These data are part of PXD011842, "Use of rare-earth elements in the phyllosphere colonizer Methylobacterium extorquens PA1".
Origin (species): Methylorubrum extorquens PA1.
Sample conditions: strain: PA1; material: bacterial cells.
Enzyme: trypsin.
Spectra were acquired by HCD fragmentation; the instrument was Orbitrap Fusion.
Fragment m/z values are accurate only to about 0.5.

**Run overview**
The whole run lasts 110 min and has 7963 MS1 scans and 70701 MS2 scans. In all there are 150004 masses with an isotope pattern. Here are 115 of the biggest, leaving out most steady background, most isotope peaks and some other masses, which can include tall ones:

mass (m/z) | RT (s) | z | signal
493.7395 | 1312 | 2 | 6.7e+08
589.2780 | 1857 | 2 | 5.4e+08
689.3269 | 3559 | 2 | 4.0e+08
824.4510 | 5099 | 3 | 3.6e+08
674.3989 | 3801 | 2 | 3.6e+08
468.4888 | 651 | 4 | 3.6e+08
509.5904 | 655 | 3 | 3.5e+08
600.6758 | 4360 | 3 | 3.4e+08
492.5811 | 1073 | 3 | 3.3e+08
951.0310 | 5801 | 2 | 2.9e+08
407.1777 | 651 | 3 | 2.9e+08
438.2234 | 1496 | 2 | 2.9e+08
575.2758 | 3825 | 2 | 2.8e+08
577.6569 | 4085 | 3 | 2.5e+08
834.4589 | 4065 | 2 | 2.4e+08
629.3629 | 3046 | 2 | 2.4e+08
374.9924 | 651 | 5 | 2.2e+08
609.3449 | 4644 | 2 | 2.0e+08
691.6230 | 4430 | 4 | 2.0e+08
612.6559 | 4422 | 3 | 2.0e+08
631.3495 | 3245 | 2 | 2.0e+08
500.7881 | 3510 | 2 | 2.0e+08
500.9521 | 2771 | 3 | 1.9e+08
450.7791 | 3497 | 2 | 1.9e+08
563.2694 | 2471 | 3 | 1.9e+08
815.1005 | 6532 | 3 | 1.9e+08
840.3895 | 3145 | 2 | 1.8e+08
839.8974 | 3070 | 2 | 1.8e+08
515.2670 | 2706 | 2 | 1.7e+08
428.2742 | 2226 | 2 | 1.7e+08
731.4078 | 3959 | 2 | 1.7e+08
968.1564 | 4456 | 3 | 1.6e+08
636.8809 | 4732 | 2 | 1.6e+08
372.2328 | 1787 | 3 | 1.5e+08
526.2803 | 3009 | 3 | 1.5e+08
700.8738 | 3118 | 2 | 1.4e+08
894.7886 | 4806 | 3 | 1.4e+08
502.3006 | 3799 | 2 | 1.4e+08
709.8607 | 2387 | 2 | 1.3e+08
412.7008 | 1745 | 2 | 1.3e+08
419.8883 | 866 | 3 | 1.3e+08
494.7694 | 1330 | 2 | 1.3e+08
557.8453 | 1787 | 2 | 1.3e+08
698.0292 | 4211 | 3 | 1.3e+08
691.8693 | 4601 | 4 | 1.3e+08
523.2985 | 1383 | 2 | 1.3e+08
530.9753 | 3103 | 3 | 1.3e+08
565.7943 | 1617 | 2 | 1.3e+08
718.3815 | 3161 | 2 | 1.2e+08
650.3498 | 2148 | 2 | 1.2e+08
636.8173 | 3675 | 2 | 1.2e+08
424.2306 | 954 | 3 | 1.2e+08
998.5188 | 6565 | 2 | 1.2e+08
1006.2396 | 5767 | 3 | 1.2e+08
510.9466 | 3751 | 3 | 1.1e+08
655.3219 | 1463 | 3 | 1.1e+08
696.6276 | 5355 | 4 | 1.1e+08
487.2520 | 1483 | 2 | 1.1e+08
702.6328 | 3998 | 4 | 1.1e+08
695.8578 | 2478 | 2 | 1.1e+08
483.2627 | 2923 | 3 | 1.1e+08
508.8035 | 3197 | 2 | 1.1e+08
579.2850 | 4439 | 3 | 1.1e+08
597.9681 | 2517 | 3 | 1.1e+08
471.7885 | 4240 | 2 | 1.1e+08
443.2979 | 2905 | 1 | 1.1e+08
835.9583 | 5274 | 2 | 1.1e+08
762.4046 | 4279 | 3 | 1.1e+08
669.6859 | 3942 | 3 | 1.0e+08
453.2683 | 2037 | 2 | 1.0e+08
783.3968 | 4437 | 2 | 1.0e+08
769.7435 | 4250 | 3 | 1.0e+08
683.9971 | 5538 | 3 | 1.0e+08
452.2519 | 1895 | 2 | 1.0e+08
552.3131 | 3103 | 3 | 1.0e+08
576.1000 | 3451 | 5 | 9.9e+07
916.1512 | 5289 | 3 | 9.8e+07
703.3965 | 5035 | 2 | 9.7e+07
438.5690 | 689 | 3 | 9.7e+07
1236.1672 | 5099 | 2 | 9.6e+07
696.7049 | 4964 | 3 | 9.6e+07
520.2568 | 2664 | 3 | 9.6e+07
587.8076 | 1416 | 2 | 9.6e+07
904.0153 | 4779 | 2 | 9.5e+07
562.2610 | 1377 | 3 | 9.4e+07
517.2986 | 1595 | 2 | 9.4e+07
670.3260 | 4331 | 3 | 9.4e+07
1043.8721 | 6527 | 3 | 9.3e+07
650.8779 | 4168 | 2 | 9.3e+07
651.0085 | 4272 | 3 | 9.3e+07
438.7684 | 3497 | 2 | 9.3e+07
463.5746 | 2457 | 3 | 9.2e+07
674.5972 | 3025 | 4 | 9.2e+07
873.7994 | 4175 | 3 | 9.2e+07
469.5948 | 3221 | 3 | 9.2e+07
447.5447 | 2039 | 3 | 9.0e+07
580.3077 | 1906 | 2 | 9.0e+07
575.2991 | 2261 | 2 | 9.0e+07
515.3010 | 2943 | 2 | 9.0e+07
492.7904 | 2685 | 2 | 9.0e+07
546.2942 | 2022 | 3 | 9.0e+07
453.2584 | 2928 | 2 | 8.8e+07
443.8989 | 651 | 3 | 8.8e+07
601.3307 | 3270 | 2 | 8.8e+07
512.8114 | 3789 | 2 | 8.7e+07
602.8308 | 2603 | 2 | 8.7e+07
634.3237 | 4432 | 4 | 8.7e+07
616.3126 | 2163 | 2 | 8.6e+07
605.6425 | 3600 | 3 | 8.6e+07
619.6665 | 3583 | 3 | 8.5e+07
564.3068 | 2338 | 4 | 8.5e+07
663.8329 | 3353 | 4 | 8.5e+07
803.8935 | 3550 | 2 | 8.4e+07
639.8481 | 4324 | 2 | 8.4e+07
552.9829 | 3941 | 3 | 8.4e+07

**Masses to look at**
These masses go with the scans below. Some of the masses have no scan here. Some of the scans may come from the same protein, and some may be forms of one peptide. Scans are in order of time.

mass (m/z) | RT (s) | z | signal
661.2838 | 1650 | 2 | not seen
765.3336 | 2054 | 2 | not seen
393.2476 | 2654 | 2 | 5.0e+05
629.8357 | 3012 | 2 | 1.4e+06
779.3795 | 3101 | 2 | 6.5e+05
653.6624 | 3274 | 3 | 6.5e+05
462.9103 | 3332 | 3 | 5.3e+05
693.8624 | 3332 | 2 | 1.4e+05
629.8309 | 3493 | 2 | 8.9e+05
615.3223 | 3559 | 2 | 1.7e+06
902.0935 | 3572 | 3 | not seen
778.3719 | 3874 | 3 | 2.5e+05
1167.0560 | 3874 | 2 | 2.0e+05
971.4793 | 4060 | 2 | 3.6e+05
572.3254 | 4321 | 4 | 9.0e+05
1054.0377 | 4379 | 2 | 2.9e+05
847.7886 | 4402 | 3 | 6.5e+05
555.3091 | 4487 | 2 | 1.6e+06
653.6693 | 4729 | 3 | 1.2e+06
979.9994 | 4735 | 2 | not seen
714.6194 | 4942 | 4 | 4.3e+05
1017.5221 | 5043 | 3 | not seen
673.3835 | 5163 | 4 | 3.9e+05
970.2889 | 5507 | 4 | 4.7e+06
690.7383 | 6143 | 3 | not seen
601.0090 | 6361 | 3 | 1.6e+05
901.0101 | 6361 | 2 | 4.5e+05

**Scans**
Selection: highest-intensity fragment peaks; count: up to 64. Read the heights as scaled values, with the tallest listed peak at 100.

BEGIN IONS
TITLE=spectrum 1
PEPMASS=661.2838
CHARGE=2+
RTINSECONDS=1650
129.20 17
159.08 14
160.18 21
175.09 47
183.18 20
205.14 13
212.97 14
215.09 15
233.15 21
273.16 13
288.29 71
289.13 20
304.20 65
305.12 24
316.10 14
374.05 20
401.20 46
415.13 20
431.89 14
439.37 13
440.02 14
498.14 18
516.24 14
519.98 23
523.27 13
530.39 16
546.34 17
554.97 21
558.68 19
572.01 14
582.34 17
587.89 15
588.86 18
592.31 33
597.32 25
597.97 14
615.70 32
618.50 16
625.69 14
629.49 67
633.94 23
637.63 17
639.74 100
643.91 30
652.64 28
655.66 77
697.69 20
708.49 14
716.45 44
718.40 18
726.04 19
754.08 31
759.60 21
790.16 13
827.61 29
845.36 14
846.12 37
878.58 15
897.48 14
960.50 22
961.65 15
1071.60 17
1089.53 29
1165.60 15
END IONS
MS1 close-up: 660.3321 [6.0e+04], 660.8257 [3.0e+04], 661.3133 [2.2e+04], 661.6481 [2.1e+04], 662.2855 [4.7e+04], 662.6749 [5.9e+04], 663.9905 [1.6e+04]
Marked peaks: y1 (175.09) | a2 (205.14) | b2-H2O (215.09) | b2 (233.15) | y2 (304.20) | y3 (401.20) | y4 (516.24) | y5-H2O (597.32) | y6 (716.45) | y7 (845.36) | y8 (960.50) | y8 isotope (961.65) | y9 (1089.53)
Peptide matches:
  MTEDETVDPER [0.99]

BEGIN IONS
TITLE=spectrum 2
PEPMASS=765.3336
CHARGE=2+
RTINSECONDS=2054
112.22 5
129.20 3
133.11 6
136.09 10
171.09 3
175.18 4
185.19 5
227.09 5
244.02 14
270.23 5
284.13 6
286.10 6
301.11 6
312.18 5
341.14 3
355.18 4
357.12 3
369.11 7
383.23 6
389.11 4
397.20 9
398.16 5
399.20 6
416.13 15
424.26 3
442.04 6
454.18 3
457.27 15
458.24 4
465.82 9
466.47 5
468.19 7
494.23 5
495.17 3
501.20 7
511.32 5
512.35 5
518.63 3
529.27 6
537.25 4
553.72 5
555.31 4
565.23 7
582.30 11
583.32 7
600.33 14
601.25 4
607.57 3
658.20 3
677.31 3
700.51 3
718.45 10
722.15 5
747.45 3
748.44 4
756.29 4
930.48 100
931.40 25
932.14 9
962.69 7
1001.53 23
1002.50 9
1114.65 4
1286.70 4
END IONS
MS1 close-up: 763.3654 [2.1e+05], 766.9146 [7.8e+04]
Marked peaks: y1 (175.18) | b2-NH3 (227.09) | b2 (244.02) | b3-NH3 (284.13) | y2-NH3 (286.10) | b3 (301.11) | b4-NH3 (399.20) | b4 (416.13) | y4 (457.27) | y4 isotope (458.24) | y8 2+ (465.82) | b5-H2O (511.32) | b5-NH3 (512.35) | b5 (529.27) | b6-H2O (582.30) | b6 (600.33) | b6 isotope (601.25) | y6 (718.45) | y8 (930.48) | y8 isotope (931.40) | y9 (1001.53) | y9 isotope (1002.50) | y10 (1114.65) | y12 (1286.70)
Peptide matches:
  DQGDLAPDC[+57.0215]TPGQR [0.99]

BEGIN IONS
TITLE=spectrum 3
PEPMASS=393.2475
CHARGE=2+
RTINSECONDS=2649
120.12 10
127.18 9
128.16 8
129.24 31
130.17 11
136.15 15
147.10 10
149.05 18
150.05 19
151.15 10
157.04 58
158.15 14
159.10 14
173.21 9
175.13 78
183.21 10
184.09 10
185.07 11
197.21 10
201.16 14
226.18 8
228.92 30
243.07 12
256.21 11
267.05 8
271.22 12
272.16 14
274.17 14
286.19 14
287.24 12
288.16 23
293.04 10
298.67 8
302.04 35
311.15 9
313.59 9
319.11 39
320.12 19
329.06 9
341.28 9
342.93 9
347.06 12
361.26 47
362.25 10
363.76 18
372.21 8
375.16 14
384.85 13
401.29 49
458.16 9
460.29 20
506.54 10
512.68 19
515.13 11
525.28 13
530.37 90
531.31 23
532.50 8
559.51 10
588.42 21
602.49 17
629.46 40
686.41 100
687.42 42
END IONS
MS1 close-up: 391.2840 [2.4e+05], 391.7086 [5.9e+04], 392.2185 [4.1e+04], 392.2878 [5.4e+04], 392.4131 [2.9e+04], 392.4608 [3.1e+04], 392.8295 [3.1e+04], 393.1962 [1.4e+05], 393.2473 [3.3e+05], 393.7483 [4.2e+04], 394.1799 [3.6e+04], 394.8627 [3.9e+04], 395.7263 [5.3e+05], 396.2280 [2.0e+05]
Marked peaks: a2 (129.24) | b2 (157.04) | y1 (175.13) | b3 (256.21) | y2-NH3 (271.22) | y2 (288.16) | y3 (401.29) | y4 (530.37) | y4 isotope (531.31) | y5 (629.46) | y6 (686.41) | y6 isotope (687.42)
Peptide matches:
  VGVEILR [0.99]

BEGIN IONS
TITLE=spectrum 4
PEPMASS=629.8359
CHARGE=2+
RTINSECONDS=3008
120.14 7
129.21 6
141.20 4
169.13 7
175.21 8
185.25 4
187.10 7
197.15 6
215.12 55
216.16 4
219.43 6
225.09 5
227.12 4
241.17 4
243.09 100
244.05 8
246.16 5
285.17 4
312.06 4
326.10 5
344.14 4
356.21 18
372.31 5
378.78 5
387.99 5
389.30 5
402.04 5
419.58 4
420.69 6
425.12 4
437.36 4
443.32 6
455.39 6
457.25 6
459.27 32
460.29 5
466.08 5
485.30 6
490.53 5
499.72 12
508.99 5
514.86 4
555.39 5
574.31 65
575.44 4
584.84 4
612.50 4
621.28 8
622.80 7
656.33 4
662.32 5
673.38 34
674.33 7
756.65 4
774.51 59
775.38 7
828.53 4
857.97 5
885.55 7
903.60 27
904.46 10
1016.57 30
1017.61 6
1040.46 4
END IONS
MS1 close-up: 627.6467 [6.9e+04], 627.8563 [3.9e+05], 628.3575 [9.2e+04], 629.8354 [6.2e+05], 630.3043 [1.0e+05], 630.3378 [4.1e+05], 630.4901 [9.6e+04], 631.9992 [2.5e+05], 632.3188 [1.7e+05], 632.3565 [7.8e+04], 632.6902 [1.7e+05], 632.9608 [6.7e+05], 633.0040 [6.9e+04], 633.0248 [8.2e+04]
Marked peaks: y1 (175.21) | a2 (215.12) | b2-H2O (225.09) | b2 (243.09) | y2 (246.16) | b3 (356.21) | a4 (457.25) | y5 (459.27) | y5 isotope (460.29) | b4 (485.30) | y10-H2O 2+ (499.72) | y6 (574.31) | y6 isotope (575.44) | y7-NH3 (656.33) | y7 (673.38) | y7 isotope (674.33) | y8 (774.51) | y8 isotope (775.38) | y9-H2O (885.55) | y9 (903.60) | y9 isotope (904.46) | y10 (1016.57) | y10 isotope (1017.61)
Peptide matches:
  LELETVDGGVAR [0.99]

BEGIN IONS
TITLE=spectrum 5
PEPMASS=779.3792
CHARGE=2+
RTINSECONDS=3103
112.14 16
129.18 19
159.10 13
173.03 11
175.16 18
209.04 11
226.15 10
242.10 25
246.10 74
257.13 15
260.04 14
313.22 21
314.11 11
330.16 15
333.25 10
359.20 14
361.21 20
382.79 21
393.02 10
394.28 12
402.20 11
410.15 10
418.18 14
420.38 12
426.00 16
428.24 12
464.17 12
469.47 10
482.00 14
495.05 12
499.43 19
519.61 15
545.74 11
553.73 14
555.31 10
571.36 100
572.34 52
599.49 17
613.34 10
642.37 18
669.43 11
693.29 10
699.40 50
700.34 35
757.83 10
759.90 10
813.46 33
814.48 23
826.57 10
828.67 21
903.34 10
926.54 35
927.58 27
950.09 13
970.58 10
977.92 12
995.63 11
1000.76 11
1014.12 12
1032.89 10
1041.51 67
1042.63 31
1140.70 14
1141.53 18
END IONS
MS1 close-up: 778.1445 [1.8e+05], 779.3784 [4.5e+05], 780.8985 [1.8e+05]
Marked peaks: b2 (173.03) | y1 (175.16) | b3-H2O (242.10) | y2 (246.10) | b3 (260.04) | b4-H2O (313.22) | y3 (361.21) | b5 (418.18) | y5 (571.36) | y6 (642.37) | y7 (699.40) | y8 (813.46) | y9 (926.54) | y10 (1041.51) | y10 isotope (1042.63) | y11 (1140.70)
Peptide matches:
  GDSASVDLNGAPLDAR [0.99]

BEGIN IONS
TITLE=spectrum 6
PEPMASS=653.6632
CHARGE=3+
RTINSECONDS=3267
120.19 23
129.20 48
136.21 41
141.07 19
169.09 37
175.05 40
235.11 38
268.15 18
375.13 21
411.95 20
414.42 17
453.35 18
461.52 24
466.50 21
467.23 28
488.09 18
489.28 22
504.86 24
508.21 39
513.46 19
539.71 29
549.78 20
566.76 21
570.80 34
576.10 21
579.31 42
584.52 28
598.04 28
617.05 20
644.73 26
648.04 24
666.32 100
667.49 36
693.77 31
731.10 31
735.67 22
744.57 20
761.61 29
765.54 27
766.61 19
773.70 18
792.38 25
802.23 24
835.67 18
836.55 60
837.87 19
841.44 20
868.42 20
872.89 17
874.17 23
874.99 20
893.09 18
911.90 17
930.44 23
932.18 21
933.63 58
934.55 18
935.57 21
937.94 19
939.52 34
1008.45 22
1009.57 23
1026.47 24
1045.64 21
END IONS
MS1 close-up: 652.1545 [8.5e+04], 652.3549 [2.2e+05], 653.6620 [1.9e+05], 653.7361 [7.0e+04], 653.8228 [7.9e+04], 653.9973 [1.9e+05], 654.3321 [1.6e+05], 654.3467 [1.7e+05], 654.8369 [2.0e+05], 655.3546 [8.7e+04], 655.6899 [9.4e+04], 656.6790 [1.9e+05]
Marked peaks: F immonium (120.19) | Y immonium (136.21) | y1 (175.05) | y9 2+ (467.23) | b9-H2O 2+ (504.86) | y4 (508.21) | y5 (579.31) | b11 2+ (598.04) | y6 (666.32) | y6 isotope (667.49) | y7 (765.54) | y8 (836.55) | y16 2+ (872.89) | b17 2+ (893.09) | y9 (933.63) | y9 isotope (934.55) | b8 (939.52) | b9 (1026.47)
Peptide matches:
  QSHPNFEVSPAVSAYVAR [0.99]

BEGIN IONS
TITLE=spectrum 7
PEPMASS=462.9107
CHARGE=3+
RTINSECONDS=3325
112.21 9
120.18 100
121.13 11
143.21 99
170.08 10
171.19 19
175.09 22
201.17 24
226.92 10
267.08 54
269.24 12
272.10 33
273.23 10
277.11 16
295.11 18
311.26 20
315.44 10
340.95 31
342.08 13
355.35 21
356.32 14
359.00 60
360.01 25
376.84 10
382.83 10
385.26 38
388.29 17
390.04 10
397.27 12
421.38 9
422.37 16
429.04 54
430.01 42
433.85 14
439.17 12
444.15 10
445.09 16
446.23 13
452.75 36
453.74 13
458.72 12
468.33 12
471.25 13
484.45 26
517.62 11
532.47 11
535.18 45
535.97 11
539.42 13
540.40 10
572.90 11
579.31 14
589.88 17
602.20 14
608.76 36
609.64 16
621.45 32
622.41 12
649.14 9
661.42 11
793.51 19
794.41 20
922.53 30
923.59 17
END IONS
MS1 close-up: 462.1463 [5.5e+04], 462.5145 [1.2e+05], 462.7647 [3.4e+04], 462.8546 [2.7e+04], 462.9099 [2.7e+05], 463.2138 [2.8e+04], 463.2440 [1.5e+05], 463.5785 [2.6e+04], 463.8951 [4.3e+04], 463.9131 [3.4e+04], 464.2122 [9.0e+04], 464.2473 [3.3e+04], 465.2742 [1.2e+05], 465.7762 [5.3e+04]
Marked peaks: F immonium (120.18) | a2 (143.21) | b2 (171.19) | y1 (175.09) | y2 (272.10) | y5 2+ (311.26) | y3 (385.26) | y7 2+ (397.27) | y4 (484.45) | y9 2+ (535.18) | y10 2+ (608.76) | y5 (621.45) | y5 isotope (622.41) | y7 (793.51) | y8 (922.53) | y8 isotope (923.59)
Peptide matches:
  AVFFEGDHVLPR [0.99]

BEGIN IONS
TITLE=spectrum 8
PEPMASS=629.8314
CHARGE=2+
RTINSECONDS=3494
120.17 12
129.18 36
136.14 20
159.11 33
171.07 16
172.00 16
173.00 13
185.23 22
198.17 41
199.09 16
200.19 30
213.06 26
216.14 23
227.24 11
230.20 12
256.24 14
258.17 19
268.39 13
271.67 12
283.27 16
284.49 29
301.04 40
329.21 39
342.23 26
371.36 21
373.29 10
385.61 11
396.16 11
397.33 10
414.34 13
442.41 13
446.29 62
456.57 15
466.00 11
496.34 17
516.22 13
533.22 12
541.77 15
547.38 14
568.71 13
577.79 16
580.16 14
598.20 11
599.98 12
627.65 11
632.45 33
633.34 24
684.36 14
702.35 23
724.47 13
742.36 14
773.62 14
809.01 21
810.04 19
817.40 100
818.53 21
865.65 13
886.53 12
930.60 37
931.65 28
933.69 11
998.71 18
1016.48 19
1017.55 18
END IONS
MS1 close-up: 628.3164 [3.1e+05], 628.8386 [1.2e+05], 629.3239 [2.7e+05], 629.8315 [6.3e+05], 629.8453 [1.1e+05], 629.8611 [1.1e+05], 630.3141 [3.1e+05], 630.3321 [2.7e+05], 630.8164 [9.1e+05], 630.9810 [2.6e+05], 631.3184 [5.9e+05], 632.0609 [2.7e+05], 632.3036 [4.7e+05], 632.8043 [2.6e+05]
Marked peaks: b3-H2O (198.17) | b3 (216.14) | b4 (329.21) | a5 (414.34) | b5 (442.41) | y4 (446.29) | y8 2+ (466.00) | y5 (632.45) | y6-H2O (742.36) | y7 (817.40) | y7 isotope (818.53) | y8 (930.60) | y8 isotope (931.65)
Peptide matches:
  ASGLLGQWPSSR [0.99]

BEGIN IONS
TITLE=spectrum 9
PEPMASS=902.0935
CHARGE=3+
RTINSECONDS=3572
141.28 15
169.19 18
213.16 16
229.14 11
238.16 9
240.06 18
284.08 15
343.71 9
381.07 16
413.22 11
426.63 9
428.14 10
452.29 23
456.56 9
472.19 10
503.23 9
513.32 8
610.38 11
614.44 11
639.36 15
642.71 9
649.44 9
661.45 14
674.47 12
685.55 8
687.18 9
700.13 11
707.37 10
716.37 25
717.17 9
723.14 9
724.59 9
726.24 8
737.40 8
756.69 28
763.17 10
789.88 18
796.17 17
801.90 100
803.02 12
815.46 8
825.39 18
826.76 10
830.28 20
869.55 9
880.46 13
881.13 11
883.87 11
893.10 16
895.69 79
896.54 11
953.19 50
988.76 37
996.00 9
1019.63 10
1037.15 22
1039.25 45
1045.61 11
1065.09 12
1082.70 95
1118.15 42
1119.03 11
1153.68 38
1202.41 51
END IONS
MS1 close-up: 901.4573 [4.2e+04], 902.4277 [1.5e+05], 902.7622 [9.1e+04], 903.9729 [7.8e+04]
Marked peaks: b2-H2O (213.16) | b3-H2O (284.08) | b5-H2O (452.29) | a6 (513.32) | b7-H2O (610.38) | y6 (661.45) | y13 2+ (700.13) | y14 2+ (756.69) | y23 3+ (801.90) | y15 2+ (830.28) | y16 2+ (895.69) | y17 2+ (953.19) | y18 2+ (988.76) | y19 2+ (1039.25) | y20 2+ (1082.70) | y21 2+ (1118.15) | y22 2+ (1153.68) | y23 2+ (1202.41)
Peptide matches:
  ETAPAASTADMFLNPQGEPDRAASTR [0.99]

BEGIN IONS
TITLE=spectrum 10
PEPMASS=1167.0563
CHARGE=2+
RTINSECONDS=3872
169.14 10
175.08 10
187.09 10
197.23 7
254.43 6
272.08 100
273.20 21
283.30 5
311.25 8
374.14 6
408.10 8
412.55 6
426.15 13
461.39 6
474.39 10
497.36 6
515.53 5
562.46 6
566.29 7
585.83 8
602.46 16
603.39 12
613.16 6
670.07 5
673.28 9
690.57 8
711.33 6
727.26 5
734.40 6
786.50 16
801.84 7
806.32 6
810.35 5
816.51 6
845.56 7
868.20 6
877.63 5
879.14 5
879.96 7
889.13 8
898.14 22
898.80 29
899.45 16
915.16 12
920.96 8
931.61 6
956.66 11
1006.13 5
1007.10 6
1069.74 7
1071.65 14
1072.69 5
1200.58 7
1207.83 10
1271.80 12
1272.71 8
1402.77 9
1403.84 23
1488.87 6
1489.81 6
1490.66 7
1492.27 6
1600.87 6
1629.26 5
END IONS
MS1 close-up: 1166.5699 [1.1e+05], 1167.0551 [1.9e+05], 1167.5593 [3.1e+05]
Marked peaks: y1 (175.08) | y2 (272.08) | b4-H2O (311.25) | y4 (474.39) | y6 (602.46) | y7 (673.28) | b9-H2O (727.26) | y8 (786.50) | y9 (899.45) | b11 (931.61) | y10 (956.66) | y11 (1071.65) | y11 isotope (1072.69) | y12 (1200.58) | y13 (1271.80) | y13 isotope (1272.71) | y14 (1402.77)
Peptide matches:
  VGATSGSANSVMAEDGLLAGASDPR [0.99]

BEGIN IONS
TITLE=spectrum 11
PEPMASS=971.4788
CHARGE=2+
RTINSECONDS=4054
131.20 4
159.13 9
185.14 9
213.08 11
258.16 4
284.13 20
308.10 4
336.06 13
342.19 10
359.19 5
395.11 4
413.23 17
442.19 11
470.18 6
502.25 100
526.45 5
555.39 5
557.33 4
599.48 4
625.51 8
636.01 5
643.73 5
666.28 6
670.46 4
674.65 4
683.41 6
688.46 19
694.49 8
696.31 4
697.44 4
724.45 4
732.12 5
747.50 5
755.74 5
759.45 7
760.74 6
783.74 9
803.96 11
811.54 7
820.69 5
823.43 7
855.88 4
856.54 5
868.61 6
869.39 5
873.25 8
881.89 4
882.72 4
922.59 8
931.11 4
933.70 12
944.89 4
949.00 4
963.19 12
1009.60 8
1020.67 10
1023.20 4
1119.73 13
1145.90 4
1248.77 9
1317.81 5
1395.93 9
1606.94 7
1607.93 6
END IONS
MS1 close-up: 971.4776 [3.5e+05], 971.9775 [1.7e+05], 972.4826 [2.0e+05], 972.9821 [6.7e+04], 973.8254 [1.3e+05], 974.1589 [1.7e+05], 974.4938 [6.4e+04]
Relative to scan 6, the neutral mass is about 17.02 Da lighter. Recurring here: that scan's y9. Moved by the same mass: that scan's b8 to 922.59, b9 to 1009.60.
Marked peaks: b3 (336.06) | y10-H2O 2+ (502.25) | b6 (694.49) | y7-H2O (747.50) | y14 2+ (755.74) | y15 2+ (803.96) | b7 (823.43) | b8 (922.59) | y9 (933.70) | b9 (1009.60) | y10 (1020.67) | y11 (1119.73) | y12 (1248.77) | y13 (1395.93) | y15 (1606.94) | y15 isotope (1607.93)
Peptide matches:
  [-17.0265]-QSHPNFEVSPAVSAYVAR [0.90]

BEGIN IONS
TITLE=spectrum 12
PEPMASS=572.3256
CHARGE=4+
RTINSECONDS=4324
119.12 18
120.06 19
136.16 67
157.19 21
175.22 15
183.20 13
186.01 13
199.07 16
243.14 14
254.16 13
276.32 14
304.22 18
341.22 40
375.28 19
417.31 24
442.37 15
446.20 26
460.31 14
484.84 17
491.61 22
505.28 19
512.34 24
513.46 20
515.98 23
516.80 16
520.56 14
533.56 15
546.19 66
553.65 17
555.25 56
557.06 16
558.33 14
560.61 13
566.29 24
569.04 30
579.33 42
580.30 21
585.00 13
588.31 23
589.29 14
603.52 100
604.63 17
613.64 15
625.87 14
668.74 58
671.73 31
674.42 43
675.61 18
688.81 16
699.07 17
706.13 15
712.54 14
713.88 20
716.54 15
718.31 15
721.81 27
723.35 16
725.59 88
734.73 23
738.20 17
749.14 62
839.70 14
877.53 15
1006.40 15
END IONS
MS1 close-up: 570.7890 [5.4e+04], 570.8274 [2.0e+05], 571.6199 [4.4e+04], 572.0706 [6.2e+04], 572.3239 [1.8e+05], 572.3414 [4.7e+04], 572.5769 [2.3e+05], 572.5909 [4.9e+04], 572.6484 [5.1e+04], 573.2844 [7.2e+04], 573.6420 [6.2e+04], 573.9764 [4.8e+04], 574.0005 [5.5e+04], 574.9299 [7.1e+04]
Marked peaks: Y immonium (136.16) | y1-H2O (157.19) | y1 (175.22) | y2 (304.22) | y3 (417.31) | b10 2+ (555.25) | y5 (603.52) | y5 isotope (604.63) | b12 2+ (668.74) | y6 (674.42) | y6 isotope (675.61) | b6 or b13 2+ (725.59)
Peptide matches:
  IRDKLVGILTPENYASVLER [0.99]

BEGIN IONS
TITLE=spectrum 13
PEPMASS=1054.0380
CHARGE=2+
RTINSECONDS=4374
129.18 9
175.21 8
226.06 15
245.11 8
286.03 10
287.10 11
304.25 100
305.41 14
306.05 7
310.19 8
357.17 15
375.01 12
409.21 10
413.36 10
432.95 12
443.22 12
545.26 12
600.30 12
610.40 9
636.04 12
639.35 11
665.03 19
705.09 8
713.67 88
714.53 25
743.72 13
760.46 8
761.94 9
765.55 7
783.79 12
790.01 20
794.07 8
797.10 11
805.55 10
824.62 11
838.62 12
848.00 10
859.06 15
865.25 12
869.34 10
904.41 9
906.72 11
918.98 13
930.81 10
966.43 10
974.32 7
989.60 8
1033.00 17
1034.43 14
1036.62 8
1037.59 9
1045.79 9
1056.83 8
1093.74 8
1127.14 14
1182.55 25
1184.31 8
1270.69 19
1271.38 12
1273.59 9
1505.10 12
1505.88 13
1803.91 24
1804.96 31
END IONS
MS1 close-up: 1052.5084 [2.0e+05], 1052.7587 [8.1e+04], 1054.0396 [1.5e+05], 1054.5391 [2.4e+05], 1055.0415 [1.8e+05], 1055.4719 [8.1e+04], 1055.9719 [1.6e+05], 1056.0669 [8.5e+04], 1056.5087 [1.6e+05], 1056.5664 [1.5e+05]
Marked peaks: y1 (175.21) | y2 (304.25) | b3 (310.19) | b4 (409.21) | y12 2+ (713.67) | b8 (838.62) | b14 (1505.10) | b17 (1803.91) | b17 isotope (1804.96)
Peptide matches:
  [-17.0265]-QVVVASDRPPTELEALDER [0.99]

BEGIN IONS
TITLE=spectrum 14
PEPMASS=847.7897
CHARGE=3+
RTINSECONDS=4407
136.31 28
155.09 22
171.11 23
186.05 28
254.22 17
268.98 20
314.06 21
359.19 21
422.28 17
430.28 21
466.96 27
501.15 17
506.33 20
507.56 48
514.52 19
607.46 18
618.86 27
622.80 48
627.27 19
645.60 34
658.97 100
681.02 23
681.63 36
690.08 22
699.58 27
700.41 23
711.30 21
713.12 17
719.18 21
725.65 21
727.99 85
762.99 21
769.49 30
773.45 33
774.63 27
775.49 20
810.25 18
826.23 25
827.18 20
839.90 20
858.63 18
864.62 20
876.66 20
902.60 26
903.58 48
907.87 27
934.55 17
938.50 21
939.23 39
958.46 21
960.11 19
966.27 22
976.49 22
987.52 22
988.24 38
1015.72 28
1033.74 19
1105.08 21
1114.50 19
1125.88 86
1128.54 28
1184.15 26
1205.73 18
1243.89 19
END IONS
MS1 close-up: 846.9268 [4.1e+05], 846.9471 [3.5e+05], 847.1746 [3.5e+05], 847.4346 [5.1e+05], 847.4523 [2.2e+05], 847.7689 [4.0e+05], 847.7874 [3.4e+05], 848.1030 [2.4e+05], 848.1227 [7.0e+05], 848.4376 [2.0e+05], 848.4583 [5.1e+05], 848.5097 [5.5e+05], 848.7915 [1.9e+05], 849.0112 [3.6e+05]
Marked peaks: y3 (359.19) | y4 (430.28) | b5 (506.33) | b6 (607.46) | y11 2+ (622.80) | y13 2+ (699.58) | y14 2+ (727.99) | y7 (773.45) | y8 (902.60) | y9 (1015.72) | b24 2+ (1184.15) | y11 (1243.89)
Peptide matches:
  LHAIATPAALQGPGPMIETEIASPR [0.99]

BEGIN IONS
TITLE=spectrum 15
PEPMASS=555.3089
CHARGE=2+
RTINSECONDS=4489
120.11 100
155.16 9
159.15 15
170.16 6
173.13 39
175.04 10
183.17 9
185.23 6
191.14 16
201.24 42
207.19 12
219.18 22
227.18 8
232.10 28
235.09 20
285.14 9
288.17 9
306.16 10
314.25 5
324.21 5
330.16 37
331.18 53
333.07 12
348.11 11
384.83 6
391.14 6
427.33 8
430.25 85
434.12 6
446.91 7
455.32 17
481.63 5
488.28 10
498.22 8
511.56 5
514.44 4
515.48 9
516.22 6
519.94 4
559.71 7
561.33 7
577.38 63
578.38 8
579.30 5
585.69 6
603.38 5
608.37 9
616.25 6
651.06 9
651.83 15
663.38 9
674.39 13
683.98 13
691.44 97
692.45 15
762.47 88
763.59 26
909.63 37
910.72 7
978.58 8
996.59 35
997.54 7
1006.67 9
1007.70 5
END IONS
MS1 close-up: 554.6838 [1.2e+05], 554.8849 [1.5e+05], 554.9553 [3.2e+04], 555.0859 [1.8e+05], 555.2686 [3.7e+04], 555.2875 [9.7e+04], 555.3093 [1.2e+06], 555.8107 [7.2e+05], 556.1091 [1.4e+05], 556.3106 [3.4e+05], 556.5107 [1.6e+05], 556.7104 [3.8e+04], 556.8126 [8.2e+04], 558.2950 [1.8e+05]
Marked peaks: F immonium (120.11) | a2 (173.13) | y1 (175.04) | b2-H2O (183.17) | b2 (201.24) | y2 (232.10) | y3-NH3 (314.25) | b3-H2O (330.16) | y3 (331.18) | b3 (348.11) | a4 (391.14) | y4 (430.25) | y8 2+ (455.32) | b5-NH3 (516.22) | y5 (577.38) | y5 isotope (578.38) | b6-NH3 (663.38) | y6-NH3 (674.39) | y6 (691.44) | y6 isotope (692.45) | y7 (762.47) | y7 isotope (763.59) | y8 (909.63) | y8 isotope (910.72) | y9-H2O (978.58) | y9 (996.59) | y9 isotope (997.54)
Peptide matches:
  LSFANFVVGR [0.99]

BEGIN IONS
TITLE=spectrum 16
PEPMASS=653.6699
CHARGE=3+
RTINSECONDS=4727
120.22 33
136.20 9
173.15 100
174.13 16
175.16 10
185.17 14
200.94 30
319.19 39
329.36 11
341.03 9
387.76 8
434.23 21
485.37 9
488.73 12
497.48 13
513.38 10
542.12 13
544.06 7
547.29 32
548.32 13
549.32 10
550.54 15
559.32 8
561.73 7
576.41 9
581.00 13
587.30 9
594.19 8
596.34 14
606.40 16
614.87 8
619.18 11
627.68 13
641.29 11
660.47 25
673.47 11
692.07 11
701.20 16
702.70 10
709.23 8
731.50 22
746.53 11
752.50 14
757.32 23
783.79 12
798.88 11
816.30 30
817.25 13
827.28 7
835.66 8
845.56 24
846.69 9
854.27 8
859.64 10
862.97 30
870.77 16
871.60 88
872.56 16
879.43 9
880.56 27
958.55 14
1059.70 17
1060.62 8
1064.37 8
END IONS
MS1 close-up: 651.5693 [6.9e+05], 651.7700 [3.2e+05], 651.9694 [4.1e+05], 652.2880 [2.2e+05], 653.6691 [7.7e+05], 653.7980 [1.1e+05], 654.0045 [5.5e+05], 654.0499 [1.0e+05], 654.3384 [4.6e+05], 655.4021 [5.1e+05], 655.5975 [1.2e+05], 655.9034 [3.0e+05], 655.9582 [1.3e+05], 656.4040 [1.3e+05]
Marked peaks: F immonium (120.22) | a2 (173.15) | b2 (200.94) | y3 (319.19) | b3 (329.36) | y4 (434.23) | y5 (547.29) | y5 isotope (548.32) | b5 (559.32) | y16 3+ (587.30) | b11 2+ (614.87) | y12 2+ (627.68) | y6 (660.47) | y13 2+ (701.20) | y7 (731.50) | y15 2+ (816.30) | y8-H2O (827.28) | y8 (845.56) | y8 isotope (846.69) | y9 (958.55) | y10 (1059.70) | y10 isotope (1060.62)
Peptide matches:
  SIQTEFGHTLNALIDSGR [0.99]

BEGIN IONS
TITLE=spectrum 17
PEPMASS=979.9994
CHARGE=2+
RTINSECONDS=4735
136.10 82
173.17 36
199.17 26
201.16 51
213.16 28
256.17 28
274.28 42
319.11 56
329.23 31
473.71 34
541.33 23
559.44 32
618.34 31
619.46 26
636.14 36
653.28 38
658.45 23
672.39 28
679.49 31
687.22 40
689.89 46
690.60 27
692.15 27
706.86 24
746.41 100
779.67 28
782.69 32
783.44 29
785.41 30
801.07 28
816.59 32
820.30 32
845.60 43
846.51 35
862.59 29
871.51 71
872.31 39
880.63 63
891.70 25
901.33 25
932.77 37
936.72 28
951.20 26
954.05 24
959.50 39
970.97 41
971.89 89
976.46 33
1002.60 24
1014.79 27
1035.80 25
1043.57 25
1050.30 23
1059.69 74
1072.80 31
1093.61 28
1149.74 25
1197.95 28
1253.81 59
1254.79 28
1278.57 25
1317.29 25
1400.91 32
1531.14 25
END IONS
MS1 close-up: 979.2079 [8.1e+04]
Same neutral mass as scan 16, in a different charge state and at about the same time. Recurring here: that scan's b2, b3, b5, y3, y8 and y10.
Marked peaks: a2 (173.17) | b2 (201.16) | y3 (319.11) | b3 (329.23) | b5-H2O (541.33) | b5 (559.44) | y13-H2O 2+ (692.15) | b7-NH3 (746.41) | y8 (845.60) | y17 2+ (936.72) | precursor-H2O 2+ (970.97) | precursor-NH3 2+ (971.89) | y10 (1059.69) | y12 (1253.81) | y12 isotope (1254.79) | y13 (1400.91)
Peptide matches:
  SIQTEFGHTLNALIDSGR [0.99]

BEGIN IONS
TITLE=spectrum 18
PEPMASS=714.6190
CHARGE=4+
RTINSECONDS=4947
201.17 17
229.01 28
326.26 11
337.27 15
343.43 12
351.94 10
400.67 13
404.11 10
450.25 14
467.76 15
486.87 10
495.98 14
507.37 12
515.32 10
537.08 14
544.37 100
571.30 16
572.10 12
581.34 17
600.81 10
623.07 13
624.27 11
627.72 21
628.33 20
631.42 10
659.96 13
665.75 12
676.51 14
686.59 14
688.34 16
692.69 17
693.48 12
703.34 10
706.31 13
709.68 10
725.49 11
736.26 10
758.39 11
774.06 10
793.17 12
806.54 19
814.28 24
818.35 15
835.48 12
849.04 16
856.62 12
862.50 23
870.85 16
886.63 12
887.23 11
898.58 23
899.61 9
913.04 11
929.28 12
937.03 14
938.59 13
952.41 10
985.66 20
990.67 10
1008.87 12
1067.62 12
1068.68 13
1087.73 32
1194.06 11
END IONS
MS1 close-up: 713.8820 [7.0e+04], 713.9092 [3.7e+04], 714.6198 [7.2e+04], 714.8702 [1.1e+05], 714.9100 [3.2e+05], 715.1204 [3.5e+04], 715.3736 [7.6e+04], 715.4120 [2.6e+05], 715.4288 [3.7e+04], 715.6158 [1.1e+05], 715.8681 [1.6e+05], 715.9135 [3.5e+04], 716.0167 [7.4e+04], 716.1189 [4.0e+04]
Marked peaks: b5 2+ (351.94) | b9 2+ or y11 2+ (571.30) | y6 (686.59) | y14 2+ (736.26) | b14-H2O 2+ or y16-H2O 2+ (849.04) | b15 2+ (886.63) | y8 (898.58) | y8 isotope (899.61) | y9 (985.66) | y10-NH3 (1067.62)
Peptide matches:
  IHHQWQPDVLMAEEGVSPDTLALLR [0.99]

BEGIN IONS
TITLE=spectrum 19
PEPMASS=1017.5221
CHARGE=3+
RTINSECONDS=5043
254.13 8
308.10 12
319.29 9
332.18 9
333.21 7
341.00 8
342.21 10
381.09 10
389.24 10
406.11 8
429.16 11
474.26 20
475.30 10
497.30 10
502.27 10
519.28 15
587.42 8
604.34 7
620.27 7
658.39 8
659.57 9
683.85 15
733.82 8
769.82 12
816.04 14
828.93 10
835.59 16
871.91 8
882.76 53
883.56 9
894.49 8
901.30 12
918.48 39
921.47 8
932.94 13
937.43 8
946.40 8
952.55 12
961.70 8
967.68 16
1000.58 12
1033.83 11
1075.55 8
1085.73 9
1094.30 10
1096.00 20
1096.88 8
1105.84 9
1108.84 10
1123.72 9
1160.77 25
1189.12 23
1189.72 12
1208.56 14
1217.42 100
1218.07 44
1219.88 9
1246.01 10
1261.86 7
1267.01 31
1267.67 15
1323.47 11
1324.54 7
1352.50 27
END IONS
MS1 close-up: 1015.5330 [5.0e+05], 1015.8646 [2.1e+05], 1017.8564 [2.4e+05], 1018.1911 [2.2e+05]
Marked peaks: b3-NH3 (332.18) | b4-NH3 (389.24) | b4 (406.11) | b5-NH3 (502.27) | b5 (519.28) | b7-NH3 (658.39) | b15-H2O 2+ (683.85) | y16 2+ or y26 3+ (882.76) | y17 2+ (918.48) | y18 2+ (967.68) | y9 (1085.73) | y21 2+ (1096.00) | y24 2+ (1217.42) | y25 2+ (1267.01) | y11-H2O (1267.67) | y26 2+ (1323.47)
Peptide matches:
  NAYGLVGGEANAVAPGARPLSSMTPTFVFR [0.90]

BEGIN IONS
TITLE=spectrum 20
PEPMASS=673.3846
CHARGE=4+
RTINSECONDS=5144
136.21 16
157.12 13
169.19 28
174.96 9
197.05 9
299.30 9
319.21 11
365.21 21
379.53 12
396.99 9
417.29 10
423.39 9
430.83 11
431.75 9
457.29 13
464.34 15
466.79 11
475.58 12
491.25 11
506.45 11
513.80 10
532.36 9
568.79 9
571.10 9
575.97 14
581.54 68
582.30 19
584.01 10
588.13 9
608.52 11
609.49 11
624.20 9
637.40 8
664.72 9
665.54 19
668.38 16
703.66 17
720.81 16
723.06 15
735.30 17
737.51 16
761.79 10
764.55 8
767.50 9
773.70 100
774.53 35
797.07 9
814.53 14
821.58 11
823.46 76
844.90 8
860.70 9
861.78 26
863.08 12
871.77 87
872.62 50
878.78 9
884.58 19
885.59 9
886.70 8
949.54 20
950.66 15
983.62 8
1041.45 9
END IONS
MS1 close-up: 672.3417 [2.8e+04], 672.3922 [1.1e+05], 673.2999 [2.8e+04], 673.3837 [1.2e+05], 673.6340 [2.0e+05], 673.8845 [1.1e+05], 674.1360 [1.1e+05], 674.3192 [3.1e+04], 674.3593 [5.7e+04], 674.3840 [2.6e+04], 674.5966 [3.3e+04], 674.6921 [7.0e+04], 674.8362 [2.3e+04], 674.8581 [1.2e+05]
Marked peaks: b4-H2O (417.29) | y4-NH3 (457.29) | b10 2+ (475.58) | b5 (506.45) | y16 3+ (581.54) | b13 2+ or y18 3+ (624.20) | y13 2+ (723.06) | y14 2+ (773.70) | y7 (814.53) | b8 (821.58) | y15 2+ (823.46) | y16 2+ (871.77) | b10 (949.54) | b10 isotope (950.66)
Peptide matches:
  LLAHATLTGAPVTVETAETAIRDLVK [0.90]

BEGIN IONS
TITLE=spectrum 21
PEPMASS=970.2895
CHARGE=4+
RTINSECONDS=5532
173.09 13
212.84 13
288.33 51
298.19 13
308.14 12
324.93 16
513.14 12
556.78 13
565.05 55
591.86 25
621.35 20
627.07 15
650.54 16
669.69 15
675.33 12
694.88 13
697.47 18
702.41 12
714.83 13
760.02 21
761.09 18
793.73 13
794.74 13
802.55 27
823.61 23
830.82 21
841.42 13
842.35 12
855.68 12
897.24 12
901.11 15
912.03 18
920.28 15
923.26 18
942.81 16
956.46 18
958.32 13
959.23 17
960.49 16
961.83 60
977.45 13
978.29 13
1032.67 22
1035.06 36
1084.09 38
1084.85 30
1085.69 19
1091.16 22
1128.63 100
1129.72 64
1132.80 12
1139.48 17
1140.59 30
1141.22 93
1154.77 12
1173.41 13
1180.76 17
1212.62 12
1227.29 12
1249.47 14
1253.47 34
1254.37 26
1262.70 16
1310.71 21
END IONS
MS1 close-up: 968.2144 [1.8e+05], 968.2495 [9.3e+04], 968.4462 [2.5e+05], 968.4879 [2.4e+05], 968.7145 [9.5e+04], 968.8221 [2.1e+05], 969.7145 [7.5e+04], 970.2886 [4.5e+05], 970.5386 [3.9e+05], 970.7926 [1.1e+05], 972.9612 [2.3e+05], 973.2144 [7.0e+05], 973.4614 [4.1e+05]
Marked peaks: none made
Peptide matches: not identified

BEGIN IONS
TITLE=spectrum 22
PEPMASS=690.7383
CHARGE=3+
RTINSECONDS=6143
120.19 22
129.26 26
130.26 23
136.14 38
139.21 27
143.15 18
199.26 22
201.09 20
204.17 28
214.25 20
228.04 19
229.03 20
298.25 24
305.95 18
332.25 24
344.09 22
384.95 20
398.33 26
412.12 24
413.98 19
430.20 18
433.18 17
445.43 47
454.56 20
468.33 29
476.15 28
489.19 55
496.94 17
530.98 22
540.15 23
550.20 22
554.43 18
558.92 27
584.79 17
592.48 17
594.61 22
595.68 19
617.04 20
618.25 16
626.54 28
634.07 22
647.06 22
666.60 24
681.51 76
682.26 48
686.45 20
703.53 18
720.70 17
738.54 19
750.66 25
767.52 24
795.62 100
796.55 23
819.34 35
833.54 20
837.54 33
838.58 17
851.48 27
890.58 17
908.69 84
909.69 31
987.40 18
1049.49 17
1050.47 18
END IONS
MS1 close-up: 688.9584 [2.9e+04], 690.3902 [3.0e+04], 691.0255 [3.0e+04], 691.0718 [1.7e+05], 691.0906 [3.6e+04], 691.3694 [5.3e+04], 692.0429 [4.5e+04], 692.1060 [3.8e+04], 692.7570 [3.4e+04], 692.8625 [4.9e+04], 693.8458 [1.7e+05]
Marked peaks: F immonium (120.19) | y2 (204.17) | y3 (332.25) | b7 2+ (398.33) | y4 (445.43) | y5 (592.48) | b11 2+ (626.54) | b7 (795.62) | b7 isotope (796.55) | y7 (819.34) | b8-H2O (890.58) | b8 (908.69) | b8 isotope (909.69) | y9 (1049.49)
Peptide matches:
  LRAIDLLILDDVQFIQGK [0.99]

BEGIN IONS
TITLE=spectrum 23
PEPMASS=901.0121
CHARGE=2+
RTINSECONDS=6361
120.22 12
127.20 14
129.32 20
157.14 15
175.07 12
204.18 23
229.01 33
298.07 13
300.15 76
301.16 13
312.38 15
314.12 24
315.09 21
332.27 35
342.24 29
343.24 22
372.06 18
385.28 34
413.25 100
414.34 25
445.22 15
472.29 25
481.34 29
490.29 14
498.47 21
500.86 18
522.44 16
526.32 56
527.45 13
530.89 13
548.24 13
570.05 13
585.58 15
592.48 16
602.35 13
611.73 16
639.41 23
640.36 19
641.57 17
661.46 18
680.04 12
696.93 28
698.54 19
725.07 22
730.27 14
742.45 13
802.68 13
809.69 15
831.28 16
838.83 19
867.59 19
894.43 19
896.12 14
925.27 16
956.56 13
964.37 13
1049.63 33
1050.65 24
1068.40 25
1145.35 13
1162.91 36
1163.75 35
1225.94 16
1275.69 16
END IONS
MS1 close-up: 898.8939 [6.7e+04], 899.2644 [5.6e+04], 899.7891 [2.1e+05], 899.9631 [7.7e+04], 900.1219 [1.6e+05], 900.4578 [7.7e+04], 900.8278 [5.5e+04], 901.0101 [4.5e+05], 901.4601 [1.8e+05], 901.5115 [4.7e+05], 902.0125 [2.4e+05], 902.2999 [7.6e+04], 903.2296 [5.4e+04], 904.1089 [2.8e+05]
Against scan 22, the neutral mass is about 269.18 Da lighter. Recurring here: that scan's y2, y3, y4, y5 and y9. Shifted by that mass: scan 22's b7 to 526.32 (b5 here), b8 to 639.41 (b6 here).
Marked peaks: F immonium (120.22) | a2 (157.14) | y2 (204.18) | b3 (300.15) | y3-H2O (314.12) | y3 (332.27) | a4 (385.28) | b4 (413.25) | b4 isotope (414.34) | y4 (445.22) | b5 (526.32) | b5 isotope (527.45) | y5 (592.48) | b6 (639.41) | b8 (867.59) | y9 (1049.63) | y9 isotope (1050.65) | y11 (1275.69)
Peptide matches:
  AIDLLILDDVQFIQGK [0.99]

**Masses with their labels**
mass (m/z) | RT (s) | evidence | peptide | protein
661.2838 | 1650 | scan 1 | MTEDETVDPER | Uncharacterized protein (A0A1P8QSJ0)
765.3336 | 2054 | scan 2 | DQGDLAPDC[+57.0215]TPGQR | rocF
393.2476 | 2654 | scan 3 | VGVEILR | Glutathione hydrolase proenzyme (A0A1S1P603)
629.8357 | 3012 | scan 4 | LELETVDGGVAR | dnaA
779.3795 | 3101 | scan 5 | GDSASVDLNGAPLDAR | dnaA
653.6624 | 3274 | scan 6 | QSHPNFEVSPAVSAYVAR | dnaA
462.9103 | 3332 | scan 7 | AVFFEGDHVLPR | Glutathione hydrolase proenzyme (A0A1S1P603)
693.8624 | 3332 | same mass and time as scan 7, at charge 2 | AVFFEGDHVLPR | Glutathione hydrolase proenzyme (A0A1S1P603)
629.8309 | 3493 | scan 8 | ASGLLGQWPSSR | Glutathione hydrolase proenzyme (A0A1S1P603)
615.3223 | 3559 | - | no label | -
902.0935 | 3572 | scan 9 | ETAPAASTADMFLNPQGEPDRAASTR | Glutathione hydrolase proenzyme (A0A1S1P603)
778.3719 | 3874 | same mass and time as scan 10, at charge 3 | VGATSGSANSVMAEDGLLAGASDPR | Glutathione hydrolase proenzyme (A0A1S1P603)
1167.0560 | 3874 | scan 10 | VGATSGSANSVMAEDGLLAGASDPR | Glutathione hydrolase proenzyme (A0A1S1P603)
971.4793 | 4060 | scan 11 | [-17.0265]-QSHPNFEVSPAVSAYVAR | dnaA
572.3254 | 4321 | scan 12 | IRDKLVGILTPENYASVLER | ccmG
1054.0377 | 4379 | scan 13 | [-17.0265]-QVVVASDRPPTELEALDER | dnaA
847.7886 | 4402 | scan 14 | LHAIATPAALQGPGPMIETEIASPR | dnaA
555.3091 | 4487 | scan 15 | LSFANFVVGR | dnaA
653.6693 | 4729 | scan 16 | SIQTEFGHTLNALIDSGR | dnaA
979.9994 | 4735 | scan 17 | SIQTEFGHTLNALIDSGR | dnaA
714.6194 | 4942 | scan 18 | IHHQWQPDVLMAEEGVSPDTLALLR | Glutathione hydrolase proenzyme (A0A1S1P603)
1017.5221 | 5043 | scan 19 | NAYGLVGGEANAVAPGARPLSSMTPTFVFR | Glutathione hydrolase proenzyme (A0A1S1P603)
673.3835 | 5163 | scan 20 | LLAHATLTGAPVTVETAETAIRDLVK | dnaA
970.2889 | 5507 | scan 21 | no label | -
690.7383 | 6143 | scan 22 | LRAIDLLILDDVQFIQGK | dnaA
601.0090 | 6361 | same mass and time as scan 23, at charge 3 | AIDLLILDDVQFIQGK | dnaA
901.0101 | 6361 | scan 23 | AIDLLILDDVQFIQGK | dnaA

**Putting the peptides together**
- Scans 3, 7, 8, 9, 10, 18 and 19: 7 peptides of Glutathione hydrolase proenzyme (BK022_10410, A0A1S1P603, Methylorubrum extorquens). These scans cover residues 72-78, 143-168, 224-247, 471-500, 543-567 and 575-599 of its 608 residues.
- Scans 4, 5, 6, 11, 13, 14, 15, 16, 17, 20, 22 and 23: 10 peptides of Chromosomal replication initiator protein DnaA (dnaA, A0AAX3WHE8, Methylorubrum extorquens). These scans cover residues 48-59, 124-174, 255-309, 343-360 and 376-401 of its 501 residues.